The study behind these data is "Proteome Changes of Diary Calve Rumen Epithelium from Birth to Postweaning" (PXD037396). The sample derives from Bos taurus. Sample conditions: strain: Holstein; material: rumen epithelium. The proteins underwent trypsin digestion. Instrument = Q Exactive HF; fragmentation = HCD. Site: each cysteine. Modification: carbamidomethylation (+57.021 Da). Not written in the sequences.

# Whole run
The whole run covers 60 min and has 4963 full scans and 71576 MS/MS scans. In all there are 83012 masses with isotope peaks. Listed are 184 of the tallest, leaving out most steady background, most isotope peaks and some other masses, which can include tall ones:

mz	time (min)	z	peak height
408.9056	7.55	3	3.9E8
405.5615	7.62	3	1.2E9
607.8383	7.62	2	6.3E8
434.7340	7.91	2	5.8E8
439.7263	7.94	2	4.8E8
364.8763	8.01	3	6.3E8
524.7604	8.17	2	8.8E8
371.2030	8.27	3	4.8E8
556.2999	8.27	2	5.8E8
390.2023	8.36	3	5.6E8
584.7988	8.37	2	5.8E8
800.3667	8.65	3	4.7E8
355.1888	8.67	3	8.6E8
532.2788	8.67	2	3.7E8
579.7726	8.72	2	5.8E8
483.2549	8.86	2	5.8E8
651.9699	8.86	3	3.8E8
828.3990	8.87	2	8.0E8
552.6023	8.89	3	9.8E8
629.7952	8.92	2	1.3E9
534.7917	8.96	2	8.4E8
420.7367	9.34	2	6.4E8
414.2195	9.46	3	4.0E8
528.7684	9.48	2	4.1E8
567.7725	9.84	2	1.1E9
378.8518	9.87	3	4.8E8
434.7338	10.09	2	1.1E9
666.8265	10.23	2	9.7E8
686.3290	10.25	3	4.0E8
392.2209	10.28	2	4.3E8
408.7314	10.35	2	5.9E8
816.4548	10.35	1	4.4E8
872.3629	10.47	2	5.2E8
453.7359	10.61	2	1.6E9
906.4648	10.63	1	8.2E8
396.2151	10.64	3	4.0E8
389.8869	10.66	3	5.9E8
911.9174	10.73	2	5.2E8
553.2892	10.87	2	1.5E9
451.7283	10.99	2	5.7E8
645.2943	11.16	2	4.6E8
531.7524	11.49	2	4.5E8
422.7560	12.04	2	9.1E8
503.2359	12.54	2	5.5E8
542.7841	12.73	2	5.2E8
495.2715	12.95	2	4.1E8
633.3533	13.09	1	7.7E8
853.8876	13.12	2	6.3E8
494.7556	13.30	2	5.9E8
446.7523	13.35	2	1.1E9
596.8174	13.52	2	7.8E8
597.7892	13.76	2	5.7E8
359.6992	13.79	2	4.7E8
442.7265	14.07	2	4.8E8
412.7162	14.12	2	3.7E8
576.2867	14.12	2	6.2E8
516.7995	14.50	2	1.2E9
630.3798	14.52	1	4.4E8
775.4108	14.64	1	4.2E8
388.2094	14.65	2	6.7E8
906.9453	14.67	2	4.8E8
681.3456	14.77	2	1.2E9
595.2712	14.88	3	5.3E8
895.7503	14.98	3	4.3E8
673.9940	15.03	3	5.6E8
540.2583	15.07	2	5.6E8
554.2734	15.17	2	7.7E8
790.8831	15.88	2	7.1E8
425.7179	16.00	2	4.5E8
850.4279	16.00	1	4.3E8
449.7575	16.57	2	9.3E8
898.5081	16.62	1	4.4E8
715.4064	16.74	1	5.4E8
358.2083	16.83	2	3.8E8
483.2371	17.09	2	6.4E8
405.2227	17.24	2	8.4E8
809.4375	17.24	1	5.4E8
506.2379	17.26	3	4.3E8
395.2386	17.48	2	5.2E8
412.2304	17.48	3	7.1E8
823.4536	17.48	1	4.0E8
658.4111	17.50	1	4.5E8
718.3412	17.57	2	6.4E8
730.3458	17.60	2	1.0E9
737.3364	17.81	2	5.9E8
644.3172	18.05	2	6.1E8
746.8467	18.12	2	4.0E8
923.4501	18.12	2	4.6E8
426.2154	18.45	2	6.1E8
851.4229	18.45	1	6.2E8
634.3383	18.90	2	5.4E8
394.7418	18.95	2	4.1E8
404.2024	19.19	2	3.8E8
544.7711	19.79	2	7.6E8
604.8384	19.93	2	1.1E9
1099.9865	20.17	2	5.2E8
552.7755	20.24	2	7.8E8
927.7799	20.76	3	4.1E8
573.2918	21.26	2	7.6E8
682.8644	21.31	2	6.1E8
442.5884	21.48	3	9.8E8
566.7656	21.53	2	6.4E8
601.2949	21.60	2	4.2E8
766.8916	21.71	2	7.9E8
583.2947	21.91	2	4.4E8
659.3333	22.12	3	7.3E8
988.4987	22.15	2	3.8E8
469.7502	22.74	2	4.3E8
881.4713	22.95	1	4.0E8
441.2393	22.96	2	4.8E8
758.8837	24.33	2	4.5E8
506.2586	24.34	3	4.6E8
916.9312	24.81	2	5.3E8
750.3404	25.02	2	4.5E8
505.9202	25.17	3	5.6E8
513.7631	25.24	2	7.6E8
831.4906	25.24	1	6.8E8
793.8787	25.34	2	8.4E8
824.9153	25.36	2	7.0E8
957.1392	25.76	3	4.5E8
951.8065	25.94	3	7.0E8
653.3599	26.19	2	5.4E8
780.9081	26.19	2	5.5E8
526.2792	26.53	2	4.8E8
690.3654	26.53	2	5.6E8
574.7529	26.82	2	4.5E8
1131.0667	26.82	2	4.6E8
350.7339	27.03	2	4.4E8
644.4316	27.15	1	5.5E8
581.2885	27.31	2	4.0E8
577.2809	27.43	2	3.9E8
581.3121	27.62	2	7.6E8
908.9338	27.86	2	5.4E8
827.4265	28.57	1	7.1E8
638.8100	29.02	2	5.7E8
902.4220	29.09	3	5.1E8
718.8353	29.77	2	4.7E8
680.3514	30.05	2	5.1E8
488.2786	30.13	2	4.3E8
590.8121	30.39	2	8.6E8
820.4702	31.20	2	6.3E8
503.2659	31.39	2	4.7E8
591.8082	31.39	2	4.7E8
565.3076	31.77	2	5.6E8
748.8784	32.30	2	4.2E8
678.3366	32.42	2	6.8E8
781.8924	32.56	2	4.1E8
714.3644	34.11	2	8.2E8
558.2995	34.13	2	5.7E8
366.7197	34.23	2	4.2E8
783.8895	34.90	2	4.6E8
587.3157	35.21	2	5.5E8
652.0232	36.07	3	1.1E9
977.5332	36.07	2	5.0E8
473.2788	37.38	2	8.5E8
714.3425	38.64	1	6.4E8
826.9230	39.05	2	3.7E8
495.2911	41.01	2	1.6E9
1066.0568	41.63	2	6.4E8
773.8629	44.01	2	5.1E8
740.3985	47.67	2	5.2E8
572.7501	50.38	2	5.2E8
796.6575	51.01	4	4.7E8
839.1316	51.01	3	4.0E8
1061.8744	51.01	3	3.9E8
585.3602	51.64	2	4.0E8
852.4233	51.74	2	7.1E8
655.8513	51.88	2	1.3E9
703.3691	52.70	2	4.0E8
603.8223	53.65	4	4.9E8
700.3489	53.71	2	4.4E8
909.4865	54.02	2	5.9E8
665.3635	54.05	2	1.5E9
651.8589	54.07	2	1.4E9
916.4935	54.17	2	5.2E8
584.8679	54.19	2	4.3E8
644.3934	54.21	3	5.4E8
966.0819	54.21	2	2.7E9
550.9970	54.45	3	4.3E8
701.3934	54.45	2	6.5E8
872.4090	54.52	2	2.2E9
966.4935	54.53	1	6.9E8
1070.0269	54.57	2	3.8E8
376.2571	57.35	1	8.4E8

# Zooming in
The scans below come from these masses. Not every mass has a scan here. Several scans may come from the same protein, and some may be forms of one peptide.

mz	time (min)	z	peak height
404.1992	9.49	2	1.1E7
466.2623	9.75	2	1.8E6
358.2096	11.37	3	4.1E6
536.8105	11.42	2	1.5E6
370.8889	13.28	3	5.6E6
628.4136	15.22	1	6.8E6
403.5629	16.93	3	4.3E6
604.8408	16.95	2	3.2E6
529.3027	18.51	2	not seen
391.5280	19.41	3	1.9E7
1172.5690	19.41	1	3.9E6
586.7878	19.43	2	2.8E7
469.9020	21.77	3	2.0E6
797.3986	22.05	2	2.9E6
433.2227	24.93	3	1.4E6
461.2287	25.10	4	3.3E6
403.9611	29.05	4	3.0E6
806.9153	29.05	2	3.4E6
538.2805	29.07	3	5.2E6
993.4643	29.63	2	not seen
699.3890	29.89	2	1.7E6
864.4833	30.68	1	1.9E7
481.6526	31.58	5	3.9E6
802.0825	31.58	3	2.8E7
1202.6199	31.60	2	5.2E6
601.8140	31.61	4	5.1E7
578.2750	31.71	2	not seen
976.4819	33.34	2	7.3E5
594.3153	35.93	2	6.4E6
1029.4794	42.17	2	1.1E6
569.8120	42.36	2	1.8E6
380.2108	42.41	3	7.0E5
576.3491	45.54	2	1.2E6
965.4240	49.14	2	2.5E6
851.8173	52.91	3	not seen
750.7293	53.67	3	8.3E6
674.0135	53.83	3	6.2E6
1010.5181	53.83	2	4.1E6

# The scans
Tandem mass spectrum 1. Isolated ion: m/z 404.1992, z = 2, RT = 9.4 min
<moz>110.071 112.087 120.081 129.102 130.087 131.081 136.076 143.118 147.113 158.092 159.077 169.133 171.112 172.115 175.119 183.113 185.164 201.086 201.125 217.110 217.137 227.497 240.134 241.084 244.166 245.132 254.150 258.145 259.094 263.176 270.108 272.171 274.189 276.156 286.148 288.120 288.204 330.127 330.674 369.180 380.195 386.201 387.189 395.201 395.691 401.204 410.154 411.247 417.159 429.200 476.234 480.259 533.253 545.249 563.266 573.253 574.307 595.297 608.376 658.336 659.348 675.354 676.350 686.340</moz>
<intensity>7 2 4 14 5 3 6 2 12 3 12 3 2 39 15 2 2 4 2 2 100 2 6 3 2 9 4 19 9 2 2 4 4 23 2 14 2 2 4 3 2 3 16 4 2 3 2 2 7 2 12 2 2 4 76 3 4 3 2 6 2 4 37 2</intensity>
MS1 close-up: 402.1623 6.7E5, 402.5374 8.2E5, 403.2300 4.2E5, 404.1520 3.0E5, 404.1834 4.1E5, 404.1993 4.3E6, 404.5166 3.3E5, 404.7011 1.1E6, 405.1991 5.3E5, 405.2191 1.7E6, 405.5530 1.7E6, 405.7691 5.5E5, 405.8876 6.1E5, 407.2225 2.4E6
Match: MLSAEEK (confidence 0.85); alternatively none of these (confidence 0.15)
From: Hemoglobin fetal subunit beta (P02081) (or a close relative)
Peak identities:
y1: 147.113
y2: 276.156
y4: 476.234
y5: 563.266
y6: 676.350
b2: 245.132
y1-H2O: 129.102
y1-NH3: 130.087
y2-H2O: 258.145
y3-H2O: 387.189
y6-H2O: 658.336
a2: 217.137
int(SA-CO): 131.081
int(SA): 159.077
int(LS-H2O): 183.113
int(AE): 201.086
int(LS): 201.125
int(EE): 259.094
int(SAE-H2O): 270.108
int(SAE): 288.120
int(AEE): 330.127
int(LSAE): 401.204
int(SAEE): 417.159

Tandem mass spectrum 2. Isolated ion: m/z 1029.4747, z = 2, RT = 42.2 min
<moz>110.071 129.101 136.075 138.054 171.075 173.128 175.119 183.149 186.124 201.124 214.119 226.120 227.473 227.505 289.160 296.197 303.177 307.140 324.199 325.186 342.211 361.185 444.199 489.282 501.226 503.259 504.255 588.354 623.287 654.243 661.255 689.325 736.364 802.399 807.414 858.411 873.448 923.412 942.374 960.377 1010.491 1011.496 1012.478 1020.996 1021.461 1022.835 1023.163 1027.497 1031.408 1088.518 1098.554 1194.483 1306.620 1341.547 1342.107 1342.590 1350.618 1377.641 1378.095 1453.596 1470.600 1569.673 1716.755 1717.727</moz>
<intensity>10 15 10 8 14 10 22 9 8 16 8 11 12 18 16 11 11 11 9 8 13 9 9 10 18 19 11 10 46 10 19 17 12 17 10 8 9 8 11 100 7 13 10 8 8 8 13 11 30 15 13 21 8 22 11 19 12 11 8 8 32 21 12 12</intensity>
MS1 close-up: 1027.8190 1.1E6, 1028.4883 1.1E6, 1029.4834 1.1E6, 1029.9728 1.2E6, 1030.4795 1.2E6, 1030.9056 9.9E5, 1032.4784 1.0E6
Match: KNVFVEFYAP[+15.9949]WCGHCK (confidence 0.75); alternatively none of these (confidence 0.25)
From: Protein disulfide-isomerase (P4HB, P05307), if the peptide is right
Peak identities:
y2: 307.140
y3: 444.199
y4: 501.226
y5: 661.255
y7: 960.377
y8: 1031.408
y9: 1194.483
y10: 1341.547
y11: 1470.600
y12: 1569.673
y13: 1716.755
b3: 342.211
b4: 489.282
b5: 588.354
b9: 1098.554
y1-H2O: 129.101
b2-NH3: 226.120
b3-H2O: 324.199
b3-NH3: 325.186
b8-NH3: 1010.491
int(NV-CO): 186.124
int(NV): 214.119
int(NVF): 361.185
int(P[+15.9949]WCGH): 654.243
imm(H): 110.071
imm(Y): 136.075

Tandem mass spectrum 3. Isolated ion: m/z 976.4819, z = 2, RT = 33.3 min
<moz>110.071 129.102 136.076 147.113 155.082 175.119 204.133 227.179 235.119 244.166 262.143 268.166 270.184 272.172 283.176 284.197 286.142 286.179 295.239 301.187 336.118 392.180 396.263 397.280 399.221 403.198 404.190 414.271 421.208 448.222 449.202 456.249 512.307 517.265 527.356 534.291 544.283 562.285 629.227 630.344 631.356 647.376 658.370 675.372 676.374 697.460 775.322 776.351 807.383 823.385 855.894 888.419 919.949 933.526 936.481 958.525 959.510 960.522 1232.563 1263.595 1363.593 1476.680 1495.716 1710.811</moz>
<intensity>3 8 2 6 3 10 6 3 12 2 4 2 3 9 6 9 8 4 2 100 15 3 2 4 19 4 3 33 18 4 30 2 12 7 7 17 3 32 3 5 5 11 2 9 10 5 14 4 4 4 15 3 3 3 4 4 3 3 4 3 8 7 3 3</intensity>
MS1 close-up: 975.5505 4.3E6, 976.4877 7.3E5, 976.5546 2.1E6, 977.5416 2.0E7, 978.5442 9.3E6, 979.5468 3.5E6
Match: IKPHLMSQELPDDWDK (confidence 0.90)
From: Protein disulfide-isomerase (P4HB, P05307)
Peak identities:
y1: 147.113
y2: 262.143
y3: 448.222
y6: 775.322
y7: 888.419
y10: 1232.563
y11: 1363.593
y12: 1476.680
y13++: 807.383
y14: 1710.811
y14++: 855.894
y15++: 919.949
y1-H2O: 129.102
imm(H): 110.071

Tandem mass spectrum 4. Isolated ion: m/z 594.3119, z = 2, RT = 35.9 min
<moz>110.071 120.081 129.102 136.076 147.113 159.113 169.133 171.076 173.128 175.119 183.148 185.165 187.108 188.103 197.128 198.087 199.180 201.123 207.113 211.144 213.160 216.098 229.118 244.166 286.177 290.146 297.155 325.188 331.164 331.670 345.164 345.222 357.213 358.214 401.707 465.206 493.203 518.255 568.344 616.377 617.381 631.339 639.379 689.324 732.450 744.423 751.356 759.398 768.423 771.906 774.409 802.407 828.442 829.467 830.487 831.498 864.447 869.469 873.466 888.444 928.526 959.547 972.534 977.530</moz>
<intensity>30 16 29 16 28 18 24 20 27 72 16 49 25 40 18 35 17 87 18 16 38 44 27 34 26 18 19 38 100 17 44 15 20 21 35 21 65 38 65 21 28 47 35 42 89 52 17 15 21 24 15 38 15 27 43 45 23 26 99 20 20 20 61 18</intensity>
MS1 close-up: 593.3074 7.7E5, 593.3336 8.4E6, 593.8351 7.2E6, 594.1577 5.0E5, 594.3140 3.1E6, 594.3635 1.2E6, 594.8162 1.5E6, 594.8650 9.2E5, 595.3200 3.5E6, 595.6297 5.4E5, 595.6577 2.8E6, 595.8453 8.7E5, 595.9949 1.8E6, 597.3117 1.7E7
Match: NTVELLVEDR (confidence 0.90)
From: Filamin B (FLNB, E1BKX7)
Peak identities:
y1: 175.119
y2: 290.146
y4: 518.255
y5: 631.339
y6: 744.423
y7: 873.466
y8: 972.534
b2: 216.098
b2-H2O: 198.087
b3-H2O: 297.155
a2: 188.103

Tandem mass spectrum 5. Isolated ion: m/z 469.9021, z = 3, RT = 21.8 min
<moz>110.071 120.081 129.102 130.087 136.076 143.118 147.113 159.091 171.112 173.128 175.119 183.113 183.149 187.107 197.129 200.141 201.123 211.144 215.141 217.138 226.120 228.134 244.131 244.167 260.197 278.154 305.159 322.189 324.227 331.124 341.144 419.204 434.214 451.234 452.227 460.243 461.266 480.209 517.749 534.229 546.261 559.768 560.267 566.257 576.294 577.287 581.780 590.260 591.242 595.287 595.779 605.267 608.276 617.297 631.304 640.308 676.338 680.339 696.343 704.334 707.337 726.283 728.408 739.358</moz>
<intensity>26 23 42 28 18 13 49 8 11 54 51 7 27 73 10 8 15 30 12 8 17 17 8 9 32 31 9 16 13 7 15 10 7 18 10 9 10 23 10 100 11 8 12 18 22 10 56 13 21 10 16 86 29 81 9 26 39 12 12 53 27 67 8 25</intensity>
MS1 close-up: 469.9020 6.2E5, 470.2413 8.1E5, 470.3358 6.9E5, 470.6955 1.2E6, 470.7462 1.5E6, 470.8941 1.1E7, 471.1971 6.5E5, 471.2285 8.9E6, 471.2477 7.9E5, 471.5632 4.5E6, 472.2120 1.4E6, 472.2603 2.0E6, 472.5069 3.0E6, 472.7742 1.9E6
Match: KFNDPVVQSDMK (confidence 0.99)
From: Heat shock 70 kDa protein 1-like (HSPA1L, P0CB32)
Peak identities:
y1: 147.113
y2: 278.154
y4: 480.209
y5: 608.276
y6: 707.337
y8++: 452.227
y11++: 640.308
b11++: 631.304
y1-H2O: 129.102
y1-NH3: 130.087
y5-H2O: 590.260
y5-NH3: 591.242
imm(F): 120.081

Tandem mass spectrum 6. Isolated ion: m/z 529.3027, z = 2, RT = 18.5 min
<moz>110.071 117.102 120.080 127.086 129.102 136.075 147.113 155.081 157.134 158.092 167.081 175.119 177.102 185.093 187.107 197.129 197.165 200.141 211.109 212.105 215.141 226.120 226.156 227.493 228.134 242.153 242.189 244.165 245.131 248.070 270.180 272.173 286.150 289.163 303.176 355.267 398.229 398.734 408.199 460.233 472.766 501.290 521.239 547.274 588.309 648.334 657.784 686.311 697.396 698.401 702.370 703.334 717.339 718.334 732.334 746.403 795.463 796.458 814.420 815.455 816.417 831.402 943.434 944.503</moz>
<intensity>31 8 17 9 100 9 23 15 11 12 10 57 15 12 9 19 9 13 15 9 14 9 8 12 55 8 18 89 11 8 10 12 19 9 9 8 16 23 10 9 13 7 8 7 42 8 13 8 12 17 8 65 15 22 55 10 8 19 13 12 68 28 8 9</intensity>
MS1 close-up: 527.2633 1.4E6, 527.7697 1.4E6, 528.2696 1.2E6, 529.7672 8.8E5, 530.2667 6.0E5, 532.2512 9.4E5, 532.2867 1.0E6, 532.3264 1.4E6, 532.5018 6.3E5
Match: IKIN[+0.9840]GLENR (confidence 0.98)
From: Filamin B (FLNB, E1BKX7)
Peak identities:
y1: 175.119
y2: 289.163
y5: 588.309
y6: 703.334
y7: 816.417
y8: 944.503
y8++: 472.766
b2: 242.189
b3: 355.267
y1-NH3: 158.092
y5-NH3++: 286.150
y6-NH3: 686.311

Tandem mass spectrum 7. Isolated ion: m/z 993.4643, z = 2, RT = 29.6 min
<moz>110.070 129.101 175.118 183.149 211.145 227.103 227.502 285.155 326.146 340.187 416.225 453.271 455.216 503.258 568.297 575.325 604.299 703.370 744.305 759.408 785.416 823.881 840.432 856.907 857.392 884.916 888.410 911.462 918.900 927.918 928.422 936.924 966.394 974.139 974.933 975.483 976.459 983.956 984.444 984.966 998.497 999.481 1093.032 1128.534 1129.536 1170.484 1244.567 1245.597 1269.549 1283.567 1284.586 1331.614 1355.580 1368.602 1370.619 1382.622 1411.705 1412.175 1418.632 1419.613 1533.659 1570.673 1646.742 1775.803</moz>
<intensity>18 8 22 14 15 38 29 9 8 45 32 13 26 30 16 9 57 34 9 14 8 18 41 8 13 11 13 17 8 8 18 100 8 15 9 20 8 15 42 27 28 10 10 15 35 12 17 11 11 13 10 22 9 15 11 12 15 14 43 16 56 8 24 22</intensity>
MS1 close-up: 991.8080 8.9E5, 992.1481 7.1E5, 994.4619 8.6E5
Match: IPEIDSSDMSAHVTSPSGR (confidence 0.99)
From: Filamin B (FLNB, E1BKX7)
Peak identities:
y1: 175.118
y4: 416.225
y5: 503.258
y6: 604.299
y7: 703.370
y8: 840.432
y9: 911.462
y10: 998.497
y11: 1129.536
y12: 1244.567
y13: 1331.614
y14: 1418.632
y15: 1533.659
y16: 1646.742
y16++: 823.881
y17: 1775.803
y17++: 888.410
y18++: 936.924
b2: 211.145
b3: 340.187
b4: 453.271
b5: 568.297
b8: 857.392
b12: 1283.567
b13: 1382.622
y18-H2O++: 927.918
y18-NH3++: 928.422
a2: 183.149
precursor-H2O++: 984.444
precursor-NH3++: 984.966
int(PE): 227.103
int(PEID): 455.216
imm(H): 110.070

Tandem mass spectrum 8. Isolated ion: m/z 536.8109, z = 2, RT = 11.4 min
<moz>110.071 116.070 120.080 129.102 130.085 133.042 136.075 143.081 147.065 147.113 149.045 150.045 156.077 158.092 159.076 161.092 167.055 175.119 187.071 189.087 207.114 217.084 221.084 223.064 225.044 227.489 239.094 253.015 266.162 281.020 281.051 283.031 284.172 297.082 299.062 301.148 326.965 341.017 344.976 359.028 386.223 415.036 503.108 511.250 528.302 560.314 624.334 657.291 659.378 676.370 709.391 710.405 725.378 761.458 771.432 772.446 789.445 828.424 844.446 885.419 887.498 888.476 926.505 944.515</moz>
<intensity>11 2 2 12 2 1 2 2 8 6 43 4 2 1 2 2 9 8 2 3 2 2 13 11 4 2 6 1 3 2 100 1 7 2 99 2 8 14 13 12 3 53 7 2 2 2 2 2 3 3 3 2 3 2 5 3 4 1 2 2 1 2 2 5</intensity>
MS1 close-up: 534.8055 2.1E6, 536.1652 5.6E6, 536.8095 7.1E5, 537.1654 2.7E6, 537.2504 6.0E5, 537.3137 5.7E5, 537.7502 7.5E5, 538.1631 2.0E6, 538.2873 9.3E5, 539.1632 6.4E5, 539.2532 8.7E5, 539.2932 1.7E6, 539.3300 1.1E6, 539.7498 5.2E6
Match: KGDIVYIHK (confidence 0.90)
From: Vinexin (SORBS3, A0A3Q1M0U3)
Peak identities:
y1: 147.113
y2: 284.172
y4: 560.314
y5: 659.378
y7: 887.498
y8: 944.515
b3: 301.148
b6: 676.370
b7: 789.445
b8: 926.505
y1-H2O: 129.102
y1-NH3: 130.085
y2-H2O: 266.162
b7-H2O: 771.432
b7-H2O++: 386.223
precursor-NH3++: 528.302
imm(H): 110.071
imm(Y): 136.075

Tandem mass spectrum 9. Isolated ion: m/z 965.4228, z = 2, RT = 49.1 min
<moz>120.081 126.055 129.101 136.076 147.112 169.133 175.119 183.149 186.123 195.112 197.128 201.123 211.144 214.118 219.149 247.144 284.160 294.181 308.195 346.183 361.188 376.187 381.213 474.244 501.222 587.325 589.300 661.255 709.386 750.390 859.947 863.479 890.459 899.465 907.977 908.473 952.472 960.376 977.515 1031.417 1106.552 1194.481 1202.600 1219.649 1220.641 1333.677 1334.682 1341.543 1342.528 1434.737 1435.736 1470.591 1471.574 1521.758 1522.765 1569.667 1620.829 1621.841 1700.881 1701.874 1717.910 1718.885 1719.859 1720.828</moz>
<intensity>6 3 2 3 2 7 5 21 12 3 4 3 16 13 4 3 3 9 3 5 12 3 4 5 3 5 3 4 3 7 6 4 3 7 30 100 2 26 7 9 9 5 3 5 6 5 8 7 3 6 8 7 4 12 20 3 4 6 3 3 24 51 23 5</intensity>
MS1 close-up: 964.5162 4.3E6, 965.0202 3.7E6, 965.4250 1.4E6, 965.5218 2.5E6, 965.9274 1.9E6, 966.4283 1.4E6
Match: NVFVEFYAP[+15.9949]WCGHCK (confidence 0.75); alternatively none of these (confidence 0.25)
From: Protein disulfide-isomerase (P4HB, P05307), if the peptide is right
Peak identities:
y1: 147.112
y4: 501.222
y5: 661.255
y7: 960.376
y8: 1031.417
y9: 1194.481
y10: 1341.543
y11: 1470.591
y12: 1569.667
b2: 214.118
b3: 361.188
b5: 589.300
y1-H2O: 129.101
b8-H2O: 952.472
a2: 186.123
imm(F): 120.081
imm(Y): 136.076

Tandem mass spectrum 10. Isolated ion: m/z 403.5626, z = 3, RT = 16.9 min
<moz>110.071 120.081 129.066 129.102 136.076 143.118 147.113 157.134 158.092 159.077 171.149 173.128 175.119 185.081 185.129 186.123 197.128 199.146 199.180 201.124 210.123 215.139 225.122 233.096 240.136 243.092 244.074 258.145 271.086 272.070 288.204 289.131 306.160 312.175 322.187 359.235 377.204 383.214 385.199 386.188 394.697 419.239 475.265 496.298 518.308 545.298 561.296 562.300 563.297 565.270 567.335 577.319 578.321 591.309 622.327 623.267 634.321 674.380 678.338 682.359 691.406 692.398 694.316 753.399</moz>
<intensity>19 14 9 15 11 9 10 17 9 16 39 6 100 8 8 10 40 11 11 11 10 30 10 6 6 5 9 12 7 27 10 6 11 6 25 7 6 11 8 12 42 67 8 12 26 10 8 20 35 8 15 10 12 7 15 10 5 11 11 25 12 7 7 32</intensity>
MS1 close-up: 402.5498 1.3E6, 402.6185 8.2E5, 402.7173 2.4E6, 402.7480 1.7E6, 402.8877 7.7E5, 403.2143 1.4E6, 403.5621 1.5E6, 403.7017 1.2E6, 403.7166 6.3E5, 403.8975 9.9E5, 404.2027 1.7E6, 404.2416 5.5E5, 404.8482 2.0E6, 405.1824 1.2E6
Match: VVTGVAN[+0.9840]ALAHR (confidence 0.99)
From: Hemoglobin fetal subunit beta (P02081) (or a close relative)
Peak identities:
y1: 175.119
y2: 312.175
y3: 383.214
y4: 496.298
y5: 567.335
y6: 682.359
y7: 753.399
y7++: 377.204
b2: 199.146
y1-NH3: 158.092
a2: 171.149
int(VTG-H2O): 240.136
int(VTG): 258.145
int(LAH): 322.187
imm(H): 110.071

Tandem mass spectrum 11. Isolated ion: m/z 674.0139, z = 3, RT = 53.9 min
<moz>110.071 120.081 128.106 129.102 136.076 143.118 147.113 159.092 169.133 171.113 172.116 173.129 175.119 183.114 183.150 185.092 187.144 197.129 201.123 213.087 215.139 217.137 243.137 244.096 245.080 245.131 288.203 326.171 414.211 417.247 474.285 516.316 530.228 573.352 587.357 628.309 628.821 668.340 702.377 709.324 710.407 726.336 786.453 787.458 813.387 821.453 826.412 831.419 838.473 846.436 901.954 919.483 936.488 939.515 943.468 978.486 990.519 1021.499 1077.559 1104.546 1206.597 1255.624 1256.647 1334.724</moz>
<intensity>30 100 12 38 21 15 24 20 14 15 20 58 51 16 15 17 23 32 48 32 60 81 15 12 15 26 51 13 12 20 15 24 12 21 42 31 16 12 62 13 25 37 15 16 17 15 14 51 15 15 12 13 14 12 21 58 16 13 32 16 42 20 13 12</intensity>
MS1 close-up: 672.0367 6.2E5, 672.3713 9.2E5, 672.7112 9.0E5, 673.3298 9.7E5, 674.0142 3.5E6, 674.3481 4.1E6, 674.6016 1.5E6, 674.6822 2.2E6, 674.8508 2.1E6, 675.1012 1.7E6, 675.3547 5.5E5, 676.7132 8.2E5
Match: VTQDELKEVFEDAVEIR (confidence 0.99)
From: Nucleolin (NCL, E1B8K6)
Peak identities:
y1: 175.119
y2: 288.203
y3: 417.247
y4: 516.316
y5: 587.357
y6: 702.377
y7: 831.419
y8: 978.486
y9: 1077.559
y10: 1206.597
y14++: 846.436
b2: 201.123
b8: 943.468
y15-NH3++: 901.954
b2-H2O: 183.114
a2: 173.129
precursor-NH3+++: 668.340
int(AV-CO): 143.118
int(AV): 171.113
imm(F): 120.081

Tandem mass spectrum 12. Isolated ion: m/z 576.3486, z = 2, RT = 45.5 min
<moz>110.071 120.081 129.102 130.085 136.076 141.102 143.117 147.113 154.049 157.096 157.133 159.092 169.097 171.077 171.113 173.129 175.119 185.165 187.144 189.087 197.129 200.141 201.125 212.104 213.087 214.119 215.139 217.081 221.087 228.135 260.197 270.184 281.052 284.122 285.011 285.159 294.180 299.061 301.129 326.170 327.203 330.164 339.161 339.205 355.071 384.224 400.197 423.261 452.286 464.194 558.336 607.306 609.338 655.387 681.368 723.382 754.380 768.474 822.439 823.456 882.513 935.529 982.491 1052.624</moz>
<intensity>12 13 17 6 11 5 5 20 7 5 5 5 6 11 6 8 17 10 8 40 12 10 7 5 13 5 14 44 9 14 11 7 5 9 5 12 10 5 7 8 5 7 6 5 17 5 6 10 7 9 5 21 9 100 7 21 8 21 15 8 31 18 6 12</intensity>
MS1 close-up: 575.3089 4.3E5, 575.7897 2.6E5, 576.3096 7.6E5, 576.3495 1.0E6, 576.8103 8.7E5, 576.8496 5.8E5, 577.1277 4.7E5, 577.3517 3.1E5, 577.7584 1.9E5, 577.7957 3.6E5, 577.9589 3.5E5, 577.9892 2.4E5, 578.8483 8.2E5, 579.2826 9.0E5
Match: VGLNLPNIGVR (confidence 0.99)
From: Mevalonate kinase (MVK, Q5E9T8)
Peak identities:
y1: 175.119
y5: 558.336
y6: 655.387
y7: 768.474
y8: 882.513
y10: 1052.624
b2: 157.096
b3: 270.184
b4: 384.224
a2: 129.102
Probable second peptide in the scan: SELVNWYLK, 2+, precursor 576.31. Ions: y1 147.113, b2 217.081, y2 260.197, b3 330.164, y3 423.261, y4 609.338, y5 723.382, y7 935.529

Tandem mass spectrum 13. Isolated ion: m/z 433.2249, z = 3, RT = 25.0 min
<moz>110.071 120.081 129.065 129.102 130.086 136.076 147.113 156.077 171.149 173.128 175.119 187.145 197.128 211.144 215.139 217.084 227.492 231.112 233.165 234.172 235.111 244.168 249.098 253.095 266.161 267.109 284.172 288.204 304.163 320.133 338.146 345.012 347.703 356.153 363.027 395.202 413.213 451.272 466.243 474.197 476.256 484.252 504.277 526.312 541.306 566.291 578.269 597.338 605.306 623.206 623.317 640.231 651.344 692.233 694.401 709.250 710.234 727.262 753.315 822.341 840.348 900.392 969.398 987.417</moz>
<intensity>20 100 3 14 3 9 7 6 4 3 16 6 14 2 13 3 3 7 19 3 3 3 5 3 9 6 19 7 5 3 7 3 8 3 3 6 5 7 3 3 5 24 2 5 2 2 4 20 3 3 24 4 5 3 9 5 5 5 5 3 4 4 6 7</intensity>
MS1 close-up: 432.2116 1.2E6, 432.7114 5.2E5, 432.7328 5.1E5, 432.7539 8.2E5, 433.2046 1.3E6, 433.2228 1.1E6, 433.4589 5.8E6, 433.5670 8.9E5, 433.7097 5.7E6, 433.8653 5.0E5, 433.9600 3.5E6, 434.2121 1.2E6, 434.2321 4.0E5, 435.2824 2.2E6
Match: [-17.0265]-QYESLPATHIR (confidence 0.75); alternatively none of these (confidence 0.25)
From: Metastasis-associated protein MTA3 (MTA3, A0A3Q1N3W6), if the peptide is right
Peak identities:
y1: 175.119
y2: 288.204
y4: 526.312
y6: 694.401
y6++: 347.703
imm(H): 110.071
imm(Y): 136.076

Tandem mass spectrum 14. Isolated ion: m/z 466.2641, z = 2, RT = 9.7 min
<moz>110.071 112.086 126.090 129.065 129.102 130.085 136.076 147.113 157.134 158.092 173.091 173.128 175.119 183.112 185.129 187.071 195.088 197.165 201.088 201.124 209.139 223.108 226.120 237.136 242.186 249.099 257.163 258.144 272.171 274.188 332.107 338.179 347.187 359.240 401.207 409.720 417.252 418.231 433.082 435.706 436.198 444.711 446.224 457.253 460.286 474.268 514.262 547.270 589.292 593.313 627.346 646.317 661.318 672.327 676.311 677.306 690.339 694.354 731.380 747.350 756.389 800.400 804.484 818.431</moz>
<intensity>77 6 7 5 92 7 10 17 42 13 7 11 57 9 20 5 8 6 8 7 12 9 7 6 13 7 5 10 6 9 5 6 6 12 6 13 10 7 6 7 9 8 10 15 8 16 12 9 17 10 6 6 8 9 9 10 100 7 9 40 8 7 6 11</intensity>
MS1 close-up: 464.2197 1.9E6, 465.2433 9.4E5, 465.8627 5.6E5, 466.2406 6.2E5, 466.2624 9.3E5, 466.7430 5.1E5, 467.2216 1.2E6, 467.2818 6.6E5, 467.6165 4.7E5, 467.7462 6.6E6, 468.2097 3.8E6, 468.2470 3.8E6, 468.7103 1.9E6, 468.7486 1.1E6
Match: LKTDDIAR (confidence 0.99)
From: Family with sequence similarity 98 member B (FAM98B, A0AAA9T5P2)
Peak identities:
y1: 175.119
y3: 359.240
y4: 474.268
y5: 589.292
y6: 690.339
y7: 818.431
y7++: 409.720
b2: 242.186
y1-NH3: 158.092
y6-H2O: 672.327
y7-NH3++: 401.207
precursor-H2O++: 457.253
int(TDD): 332.107
imm(R-NH3): 112.086

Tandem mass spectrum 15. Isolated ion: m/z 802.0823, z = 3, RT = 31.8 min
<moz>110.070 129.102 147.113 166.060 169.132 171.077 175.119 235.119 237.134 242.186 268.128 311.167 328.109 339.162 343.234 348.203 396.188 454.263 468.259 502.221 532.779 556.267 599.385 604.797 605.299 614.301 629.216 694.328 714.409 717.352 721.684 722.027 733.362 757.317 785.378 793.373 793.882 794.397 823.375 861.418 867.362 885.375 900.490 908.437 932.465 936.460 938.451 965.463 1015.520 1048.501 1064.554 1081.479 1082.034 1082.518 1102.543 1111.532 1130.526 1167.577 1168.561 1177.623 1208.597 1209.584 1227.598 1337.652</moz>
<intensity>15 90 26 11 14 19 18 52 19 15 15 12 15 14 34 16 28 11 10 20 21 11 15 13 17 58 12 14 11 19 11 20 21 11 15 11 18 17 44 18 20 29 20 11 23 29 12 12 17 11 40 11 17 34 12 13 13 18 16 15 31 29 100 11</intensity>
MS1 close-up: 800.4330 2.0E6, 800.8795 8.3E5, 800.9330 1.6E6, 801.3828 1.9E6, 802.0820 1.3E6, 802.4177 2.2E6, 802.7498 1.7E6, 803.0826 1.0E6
Relative to scan 3, this peptide measures about 452.28 Da heavier. The peaks in common include scan 3's y1. Moved by the same mass, divided by the ion's charge: that scan's y2 to 714.409 (y6 here), y3 to 900.490 (y7 here), y6 to 1227.598 (y10 here), y14++ to 1082.034 (y18++ here).
Match: IKPHLMSQELPDDWDKQPVK (confidence 0.99)
From: Protein disulfide-isomerase (P4HB, P05307)
Peak identities:
y1: 147.113
y3: 343.234
y5: 599.385
y6: 714.409
y7: 900.490
y8: 1015.520
y10: 1227.598
y10++: 614.301
y15++: 908.437
y18++: 1082.034
y18+++: 721.684
b2: 242.186
b8++: 468.259
b9: 1064.554
b9++: 532.779
b10: 1177.623
y1-H2O: 129.102
y4-NH3: 454.263
y10-H2O: 1209.584
y10-H2O++: 605.299
int(PHL): 348.203
int(PDDWD): 629.216
int(PHLMSQ): 694.328
int(PDDWDK): 757.317
imm(H): 110.070

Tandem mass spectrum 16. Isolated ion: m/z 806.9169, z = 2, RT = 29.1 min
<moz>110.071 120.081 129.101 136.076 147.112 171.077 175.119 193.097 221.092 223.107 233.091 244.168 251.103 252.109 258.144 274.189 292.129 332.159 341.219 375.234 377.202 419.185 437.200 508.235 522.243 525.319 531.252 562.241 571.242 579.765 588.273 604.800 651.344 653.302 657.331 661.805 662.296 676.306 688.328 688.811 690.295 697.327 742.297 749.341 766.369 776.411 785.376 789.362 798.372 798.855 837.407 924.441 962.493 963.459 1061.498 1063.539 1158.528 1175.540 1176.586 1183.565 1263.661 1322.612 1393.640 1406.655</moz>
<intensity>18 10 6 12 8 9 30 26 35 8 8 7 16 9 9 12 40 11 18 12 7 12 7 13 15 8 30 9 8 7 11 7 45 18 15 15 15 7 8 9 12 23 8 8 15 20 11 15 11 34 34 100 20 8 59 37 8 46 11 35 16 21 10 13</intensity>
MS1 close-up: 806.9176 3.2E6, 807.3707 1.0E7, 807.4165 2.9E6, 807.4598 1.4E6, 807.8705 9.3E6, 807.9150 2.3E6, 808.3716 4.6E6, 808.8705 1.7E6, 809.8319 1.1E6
Match: YSVSITWGGHHIQK (confidence 0.99)
From: Filamin B (FLNB, E1BKX7)
Peak identities:
y1: 147.112
y4: 525.319
y7: 776.411
y8: 962.493
y9: 1063.539
y11: 1263.661
b2: 251.103
b4: 437.200
b6: 651.344
b7: 837.407
y1-H2O: 129.101
y2-NH3: 258.144
b2-H2O: 233.091
b3-H2O: 332.159
b4-H2O: 419.185
a2: 223.107
int(GGH): 252.109
imm(H): 110.071
imm(Y): 136.076

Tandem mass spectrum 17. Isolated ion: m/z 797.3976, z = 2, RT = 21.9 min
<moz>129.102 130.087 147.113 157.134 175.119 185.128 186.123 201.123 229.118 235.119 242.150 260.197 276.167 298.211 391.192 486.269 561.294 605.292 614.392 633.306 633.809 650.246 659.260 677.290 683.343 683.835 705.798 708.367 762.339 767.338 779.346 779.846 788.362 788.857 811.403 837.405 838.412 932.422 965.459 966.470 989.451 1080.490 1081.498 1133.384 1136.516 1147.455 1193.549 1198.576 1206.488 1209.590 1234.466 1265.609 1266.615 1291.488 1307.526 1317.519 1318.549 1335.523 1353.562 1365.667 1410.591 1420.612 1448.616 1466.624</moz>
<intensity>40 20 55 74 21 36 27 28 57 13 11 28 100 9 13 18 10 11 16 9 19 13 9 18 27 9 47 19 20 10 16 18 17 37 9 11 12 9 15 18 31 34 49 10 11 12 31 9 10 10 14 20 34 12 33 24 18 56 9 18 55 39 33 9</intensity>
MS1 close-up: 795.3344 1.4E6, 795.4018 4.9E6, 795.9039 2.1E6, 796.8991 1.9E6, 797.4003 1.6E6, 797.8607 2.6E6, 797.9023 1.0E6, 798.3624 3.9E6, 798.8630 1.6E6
Match: VEVGKDQ[+0.9840]EFAVDTR (confidence 0.95)
From: Filamin B (FLNB, E1BKX7)
Peak identities:
y1: 175.119
y2: 276.167
y3: 391.192
y5: 561.294
y6: 708.367
y7: 837.405
y8: 966.470
y9: 1081.498
y10: 1209.590
y10++: 605.292
y11: 1266.615
y11++: 633.809
y12: 1365.667
y12++: 683.343
b2: 229.118
a2: 201.123

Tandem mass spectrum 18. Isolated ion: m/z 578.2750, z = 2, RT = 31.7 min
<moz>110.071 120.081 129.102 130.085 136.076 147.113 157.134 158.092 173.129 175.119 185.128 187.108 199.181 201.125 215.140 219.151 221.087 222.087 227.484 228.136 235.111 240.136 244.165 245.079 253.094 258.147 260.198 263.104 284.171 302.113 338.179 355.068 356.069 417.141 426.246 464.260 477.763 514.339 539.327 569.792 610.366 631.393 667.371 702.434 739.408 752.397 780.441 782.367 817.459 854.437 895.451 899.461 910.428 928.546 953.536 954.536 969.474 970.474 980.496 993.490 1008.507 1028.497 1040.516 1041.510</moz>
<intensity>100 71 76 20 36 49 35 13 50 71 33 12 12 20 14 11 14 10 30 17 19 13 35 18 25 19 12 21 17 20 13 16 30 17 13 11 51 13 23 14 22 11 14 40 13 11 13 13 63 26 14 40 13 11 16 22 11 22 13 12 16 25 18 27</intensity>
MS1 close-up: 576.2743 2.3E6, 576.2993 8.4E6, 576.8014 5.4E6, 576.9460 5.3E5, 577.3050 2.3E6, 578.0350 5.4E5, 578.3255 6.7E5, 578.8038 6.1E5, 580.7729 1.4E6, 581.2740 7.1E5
Match: GN[-17.0265]FDEALAAHK (confidence 0.70); alternatively none of these (confidence 0.30)
From: Protein disulfide-isomerase (P4HB, P05307), if the peptide is right
Peak identities:
y1: 147.113
y2: 284.171
y4: 426.246
y5: 539.327
y6: 610.366
y7: 739.408
y8: 854.437
b3: 302.113
b4: 417.141
y1-H2O: 129.102
y1-NH3: 130.085
y3-NH3: 338.179
imm(H): 110.071
imm(F): 120.081

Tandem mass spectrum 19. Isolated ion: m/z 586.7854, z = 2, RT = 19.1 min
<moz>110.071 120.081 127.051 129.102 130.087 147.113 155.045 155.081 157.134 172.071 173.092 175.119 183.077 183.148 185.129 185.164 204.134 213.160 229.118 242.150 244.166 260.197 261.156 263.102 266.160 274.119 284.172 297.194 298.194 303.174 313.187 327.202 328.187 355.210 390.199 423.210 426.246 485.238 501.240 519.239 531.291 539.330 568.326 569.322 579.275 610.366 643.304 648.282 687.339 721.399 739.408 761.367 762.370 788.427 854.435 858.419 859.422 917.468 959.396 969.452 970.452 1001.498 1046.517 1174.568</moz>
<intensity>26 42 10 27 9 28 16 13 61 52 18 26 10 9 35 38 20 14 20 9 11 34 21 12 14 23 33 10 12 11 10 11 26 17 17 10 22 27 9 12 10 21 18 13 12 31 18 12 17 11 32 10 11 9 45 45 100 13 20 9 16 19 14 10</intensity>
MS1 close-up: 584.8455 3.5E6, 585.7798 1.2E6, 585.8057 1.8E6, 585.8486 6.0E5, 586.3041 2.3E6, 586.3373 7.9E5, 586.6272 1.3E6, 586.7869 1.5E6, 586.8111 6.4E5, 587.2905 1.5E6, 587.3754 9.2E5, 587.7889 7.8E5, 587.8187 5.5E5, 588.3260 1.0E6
Match: GNFDEALAAHK (confidence 0.99)
From: Protein disulfide-isomerase (P4HB, P05307)
Peak identities:
y1: 147.113
y2: 284.172
y3: 355.210
y4: 426.246
y5: 539.330
y6: 610.366
y7: 739.408
y8: 854.435
y9: 1001.498
b2: 172.071
y1-H2O: 129.102
y1-NH3: 130.087
y2-H2O: 266.160
y7-H2O: 721.399
b2-NH3: 155.045
int(ALAA): 327.202
imm(H): 110.071
imm(F): 120.081
Probable second peptide in the scan: ALQPLEEGEGK, 2+, precursor 585.80. Ions: b2 185.129, y2 204.134, b3 313.187, y4 390.199, y5 519.239, y6 648.282, y7 761.367, y8 858.419

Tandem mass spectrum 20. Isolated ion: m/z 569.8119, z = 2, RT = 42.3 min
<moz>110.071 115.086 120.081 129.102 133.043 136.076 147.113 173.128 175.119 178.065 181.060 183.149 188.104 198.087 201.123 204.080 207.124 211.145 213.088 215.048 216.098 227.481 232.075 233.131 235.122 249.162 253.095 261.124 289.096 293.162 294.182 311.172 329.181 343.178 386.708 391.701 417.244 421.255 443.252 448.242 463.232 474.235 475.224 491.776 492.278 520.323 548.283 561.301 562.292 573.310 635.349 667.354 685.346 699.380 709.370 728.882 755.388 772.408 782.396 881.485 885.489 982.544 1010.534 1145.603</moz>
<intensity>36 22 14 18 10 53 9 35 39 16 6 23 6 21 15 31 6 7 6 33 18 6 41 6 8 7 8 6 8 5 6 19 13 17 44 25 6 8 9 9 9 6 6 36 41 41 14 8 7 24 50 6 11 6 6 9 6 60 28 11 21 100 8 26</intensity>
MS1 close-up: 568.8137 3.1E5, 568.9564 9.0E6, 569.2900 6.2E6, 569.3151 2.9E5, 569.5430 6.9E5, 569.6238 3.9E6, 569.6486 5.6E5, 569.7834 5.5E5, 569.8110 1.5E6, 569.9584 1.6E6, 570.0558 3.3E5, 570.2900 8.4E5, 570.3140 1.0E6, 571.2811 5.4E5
Match: KETLLEMFK (confidence 0.90)
From: Threonine--tRNA ligase 1, cytoplasmic (TARS1, Q3ZBV8)
Peak identities:
y1: 147.113
y2: 294.182
y5: 667.354
y7: 881.485
y8: 1010.534
y1-H2O: 129.102
precursor-NH3++: 561.301
imm(F): 120.081

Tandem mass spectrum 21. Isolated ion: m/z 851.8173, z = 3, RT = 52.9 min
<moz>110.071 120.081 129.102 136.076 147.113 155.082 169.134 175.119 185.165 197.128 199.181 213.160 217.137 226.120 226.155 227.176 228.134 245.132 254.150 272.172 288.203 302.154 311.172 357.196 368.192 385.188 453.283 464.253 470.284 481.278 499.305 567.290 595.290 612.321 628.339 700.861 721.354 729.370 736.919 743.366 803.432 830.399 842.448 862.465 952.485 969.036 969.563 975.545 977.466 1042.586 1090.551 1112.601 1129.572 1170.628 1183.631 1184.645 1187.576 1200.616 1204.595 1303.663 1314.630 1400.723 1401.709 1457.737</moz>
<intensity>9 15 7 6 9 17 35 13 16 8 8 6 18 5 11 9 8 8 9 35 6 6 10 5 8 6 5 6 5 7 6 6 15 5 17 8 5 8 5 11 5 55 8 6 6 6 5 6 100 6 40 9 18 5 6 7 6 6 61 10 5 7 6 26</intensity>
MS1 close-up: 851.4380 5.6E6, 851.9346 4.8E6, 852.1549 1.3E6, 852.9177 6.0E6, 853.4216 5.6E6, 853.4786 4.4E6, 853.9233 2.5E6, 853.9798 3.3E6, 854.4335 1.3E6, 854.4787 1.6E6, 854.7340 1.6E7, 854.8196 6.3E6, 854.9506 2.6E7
Match: LVQQFLTLRPDQQLHIFNTLK as its M+1 isotope (confidence 0.55); alternatively none of these (confidence 0.45)
From: Phosphatidate cytidylyltransferase 2 (CDS2, A0JNC1), if the peptide is right
Peak identities:
y1: 147.113
y17++: 1042.586
b2: 213.160
y1-H2O: 129.102
a2: 185.165
imm(H): 110.071
imm(F): 120.081

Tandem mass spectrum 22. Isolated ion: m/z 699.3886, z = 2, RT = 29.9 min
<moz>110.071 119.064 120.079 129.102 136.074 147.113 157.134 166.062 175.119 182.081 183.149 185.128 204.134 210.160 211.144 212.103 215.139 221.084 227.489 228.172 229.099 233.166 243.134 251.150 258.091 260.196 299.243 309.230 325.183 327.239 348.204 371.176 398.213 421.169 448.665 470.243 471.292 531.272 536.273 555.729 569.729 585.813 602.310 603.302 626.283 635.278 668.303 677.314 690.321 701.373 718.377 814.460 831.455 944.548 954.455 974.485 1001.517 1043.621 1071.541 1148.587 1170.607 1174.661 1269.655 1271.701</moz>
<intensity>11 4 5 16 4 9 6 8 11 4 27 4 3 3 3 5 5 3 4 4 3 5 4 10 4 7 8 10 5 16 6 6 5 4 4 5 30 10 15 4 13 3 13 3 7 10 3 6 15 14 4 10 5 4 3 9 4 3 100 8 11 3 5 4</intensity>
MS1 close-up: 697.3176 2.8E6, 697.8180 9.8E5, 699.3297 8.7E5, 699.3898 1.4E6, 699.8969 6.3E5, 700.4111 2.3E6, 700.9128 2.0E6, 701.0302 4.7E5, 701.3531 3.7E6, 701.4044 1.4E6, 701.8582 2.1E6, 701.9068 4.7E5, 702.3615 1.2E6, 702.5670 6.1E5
Match: KVVPCLVAPMAGR (confidence 0.99)
From: Filamin B (FLNB, E1BKX7)
Peak identities:
y1: 175.119
y5: 531.272
y6: 602.310
y7: 701.373
y8: 814.460
y9: 974.485
y10: 1071.541
y10++: 536.273
y11: 1170.607
y11++: 585.813
y12: 1269.655
b2: 228.172
b3: 327.239
b2-H2O: 210.160
b2-NH3: 211.144
b3-H2O: 309.230
a3: 299.243
int(PM): 229.099
int(PC): 258.091
int(PCL): 371.176
int(VPCL): 470.243

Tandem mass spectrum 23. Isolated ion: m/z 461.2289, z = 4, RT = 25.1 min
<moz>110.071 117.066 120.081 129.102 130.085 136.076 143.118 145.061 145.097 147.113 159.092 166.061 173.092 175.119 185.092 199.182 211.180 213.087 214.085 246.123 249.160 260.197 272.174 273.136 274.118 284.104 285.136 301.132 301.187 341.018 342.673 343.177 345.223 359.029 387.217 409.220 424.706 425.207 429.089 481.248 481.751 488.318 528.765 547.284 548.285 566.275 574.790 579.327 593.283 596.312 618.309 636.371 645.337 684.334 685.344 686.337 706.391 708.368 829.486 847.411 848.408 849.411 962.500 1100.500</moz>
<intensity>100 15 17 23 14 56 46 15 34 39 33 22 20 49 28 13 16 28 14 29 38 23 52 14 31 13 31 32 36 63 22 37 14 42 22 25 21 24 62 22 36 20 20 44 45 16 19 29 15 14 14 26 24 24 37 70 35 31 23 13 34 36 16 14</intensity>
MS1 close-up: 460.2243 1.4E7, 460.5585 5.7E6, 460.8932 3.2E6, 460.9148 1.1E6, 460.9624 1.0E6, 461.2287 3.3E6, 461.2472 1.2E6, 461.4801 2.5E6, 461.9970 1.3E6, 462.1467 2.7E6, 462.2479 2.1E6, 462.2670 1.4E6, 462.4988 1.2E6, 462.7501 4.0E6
Match: GLYHSVEWRPSEEPR (confidence 0.90)
From: Procollagen galactosyltransferase 1 (COLGALT1, A5PK45)
Peak identities:
y1: 175.119
y2: 272.174
y8++: 528.765
y9++: 593.283
y11++: 686.337
a2: 143.118
imm(H): 110.071
imm(Y): 136.076
imm(W): 159.092

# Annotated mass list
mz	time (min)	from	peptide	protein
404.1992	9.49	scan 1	MLSAEEK	Hemoglobin fetal subunit beta (P02081) (or a close relative)
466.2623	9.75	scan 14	LKTDDIAR	FAM98B
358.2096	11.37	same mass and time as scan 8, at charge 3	KGDIVYIHK	SORBS3
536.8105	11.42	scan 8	KGDIVYIHK	SORBS3
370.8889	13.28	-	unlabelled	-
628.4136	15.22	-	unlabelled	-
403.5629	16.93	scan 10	VVTGVAN[+0.9840]ALAHR	Hemoglobin fetal subunit beta (P02081) (or a close relative)
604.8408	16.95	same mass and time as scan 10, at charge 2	VVTGVAN[+0.9840]ALAHR	Hemoglobin fetal subunit beta (P02081) (or a close relative)
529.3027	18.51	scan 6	IKIN[+0.9840]GLENR	FLNB
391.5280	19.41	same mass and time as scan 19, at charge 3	GNFDEALAAHK	P4HB
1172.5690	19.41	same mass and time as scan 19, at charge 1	GNFDEALAAHK	P4HB
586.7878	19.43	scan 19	GNFDEALAAHK	P4HB
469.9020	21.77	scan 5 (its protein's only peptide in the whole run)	KFNDPVVQSDMK	HSPA1L (rests on one peptide)
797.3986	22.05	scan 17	VEVGKDQ[+0.9840]EFAVDTR	FLNB
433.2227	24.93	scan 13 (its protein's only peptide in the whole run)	[-17.0265]-QYESLPATHIR (uncertain)	MTA3, if the peptide is right (rests on one peptide)
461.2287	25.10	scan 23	GLYHSVEWRPSEEPR	COLGALT1
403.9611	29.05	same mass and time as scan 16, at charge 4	YSVSITWGGHHIQK	FLNB
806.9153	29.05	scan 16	YSVSITWGGHHIQK	FLNB
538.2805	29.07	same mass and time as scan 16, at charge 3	YSVSITWGGHHIQK	FLNB
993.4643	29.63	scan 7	IPEIDSSDMSAHVTSPSGR	FLNB
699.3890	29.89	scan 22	KVVPCLVAPMAGR	FLNB
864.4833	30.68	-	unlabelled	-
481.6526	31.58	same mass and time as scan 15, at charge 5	IKPHLMSQELPDDWDKQPVK	P4HB
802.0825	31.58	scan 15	IKPHLMSQELPDDWDKQPVK	P4HB
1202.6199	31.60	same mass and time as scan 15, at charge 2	IKPHLMSQELPDDWDKQPVK	P4HB
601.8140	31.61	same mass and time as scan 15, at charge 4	IKPHLMSQELPDDWDKQPVK	P4HB
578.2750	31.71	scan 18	GN[-17.0265]FDEALAAHK (uncertain)	P4HB, if the peptide is right
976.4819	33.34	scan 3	IKPHLMSQELPDDWDK	P4HB
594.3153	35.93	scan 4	NTVELLVEDR	FLNB
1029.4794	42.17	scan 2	KNVFVEFYAP[+15.9949]WCGHCK (uncertain)	P4HB, if the peptide is right
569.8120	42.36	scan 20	KETLLEMFK	TARS1
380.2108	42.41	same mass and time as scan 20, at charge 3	KETLLEMFK	TARS1
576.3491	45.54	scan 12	VGLNLPNIGVR	MVK
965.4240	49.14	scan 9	NVFVEFYAP[+15.9949]WCGHCK (uncertain)	P4HB, if the peptide is right
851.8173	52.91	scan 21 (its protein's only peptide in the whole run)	LVQQFLTLRPDQQLHIFNTLK as its M+1 isotope (uncertain)	CDS2, if the peptide is right (rests on one peptide)
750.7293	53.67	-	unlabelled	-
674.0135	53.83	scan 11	VTQDELKEVFEDAVEIR	NCL
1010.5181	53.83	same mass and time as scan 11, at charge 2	VTQDELKEVFEDAVEIR	NCL

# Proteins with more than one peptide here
- Scans 1 and 10: 2 peptides of Hemoglobin fetal subunit beta (P02081). These scans cover residues 1-7 and 132-143 of its 145 residues.
- Scans 3, 15 and 19: 3 peptides of Protein disulfide-isomerase (P4HB, P05307). These scans cover residues 34-44 and 353-372 of its 510 residues. Scans 2, 9 and 18 may belong here too.
- Scans 4, 6, 7, 16, 17 and 22: 6 peptides of Filamin B (FLNB, E1BKX7). These scans cover residues 400-409, 523-536, 947-969, 987-999 and 2152-2170 of its 2633 residues.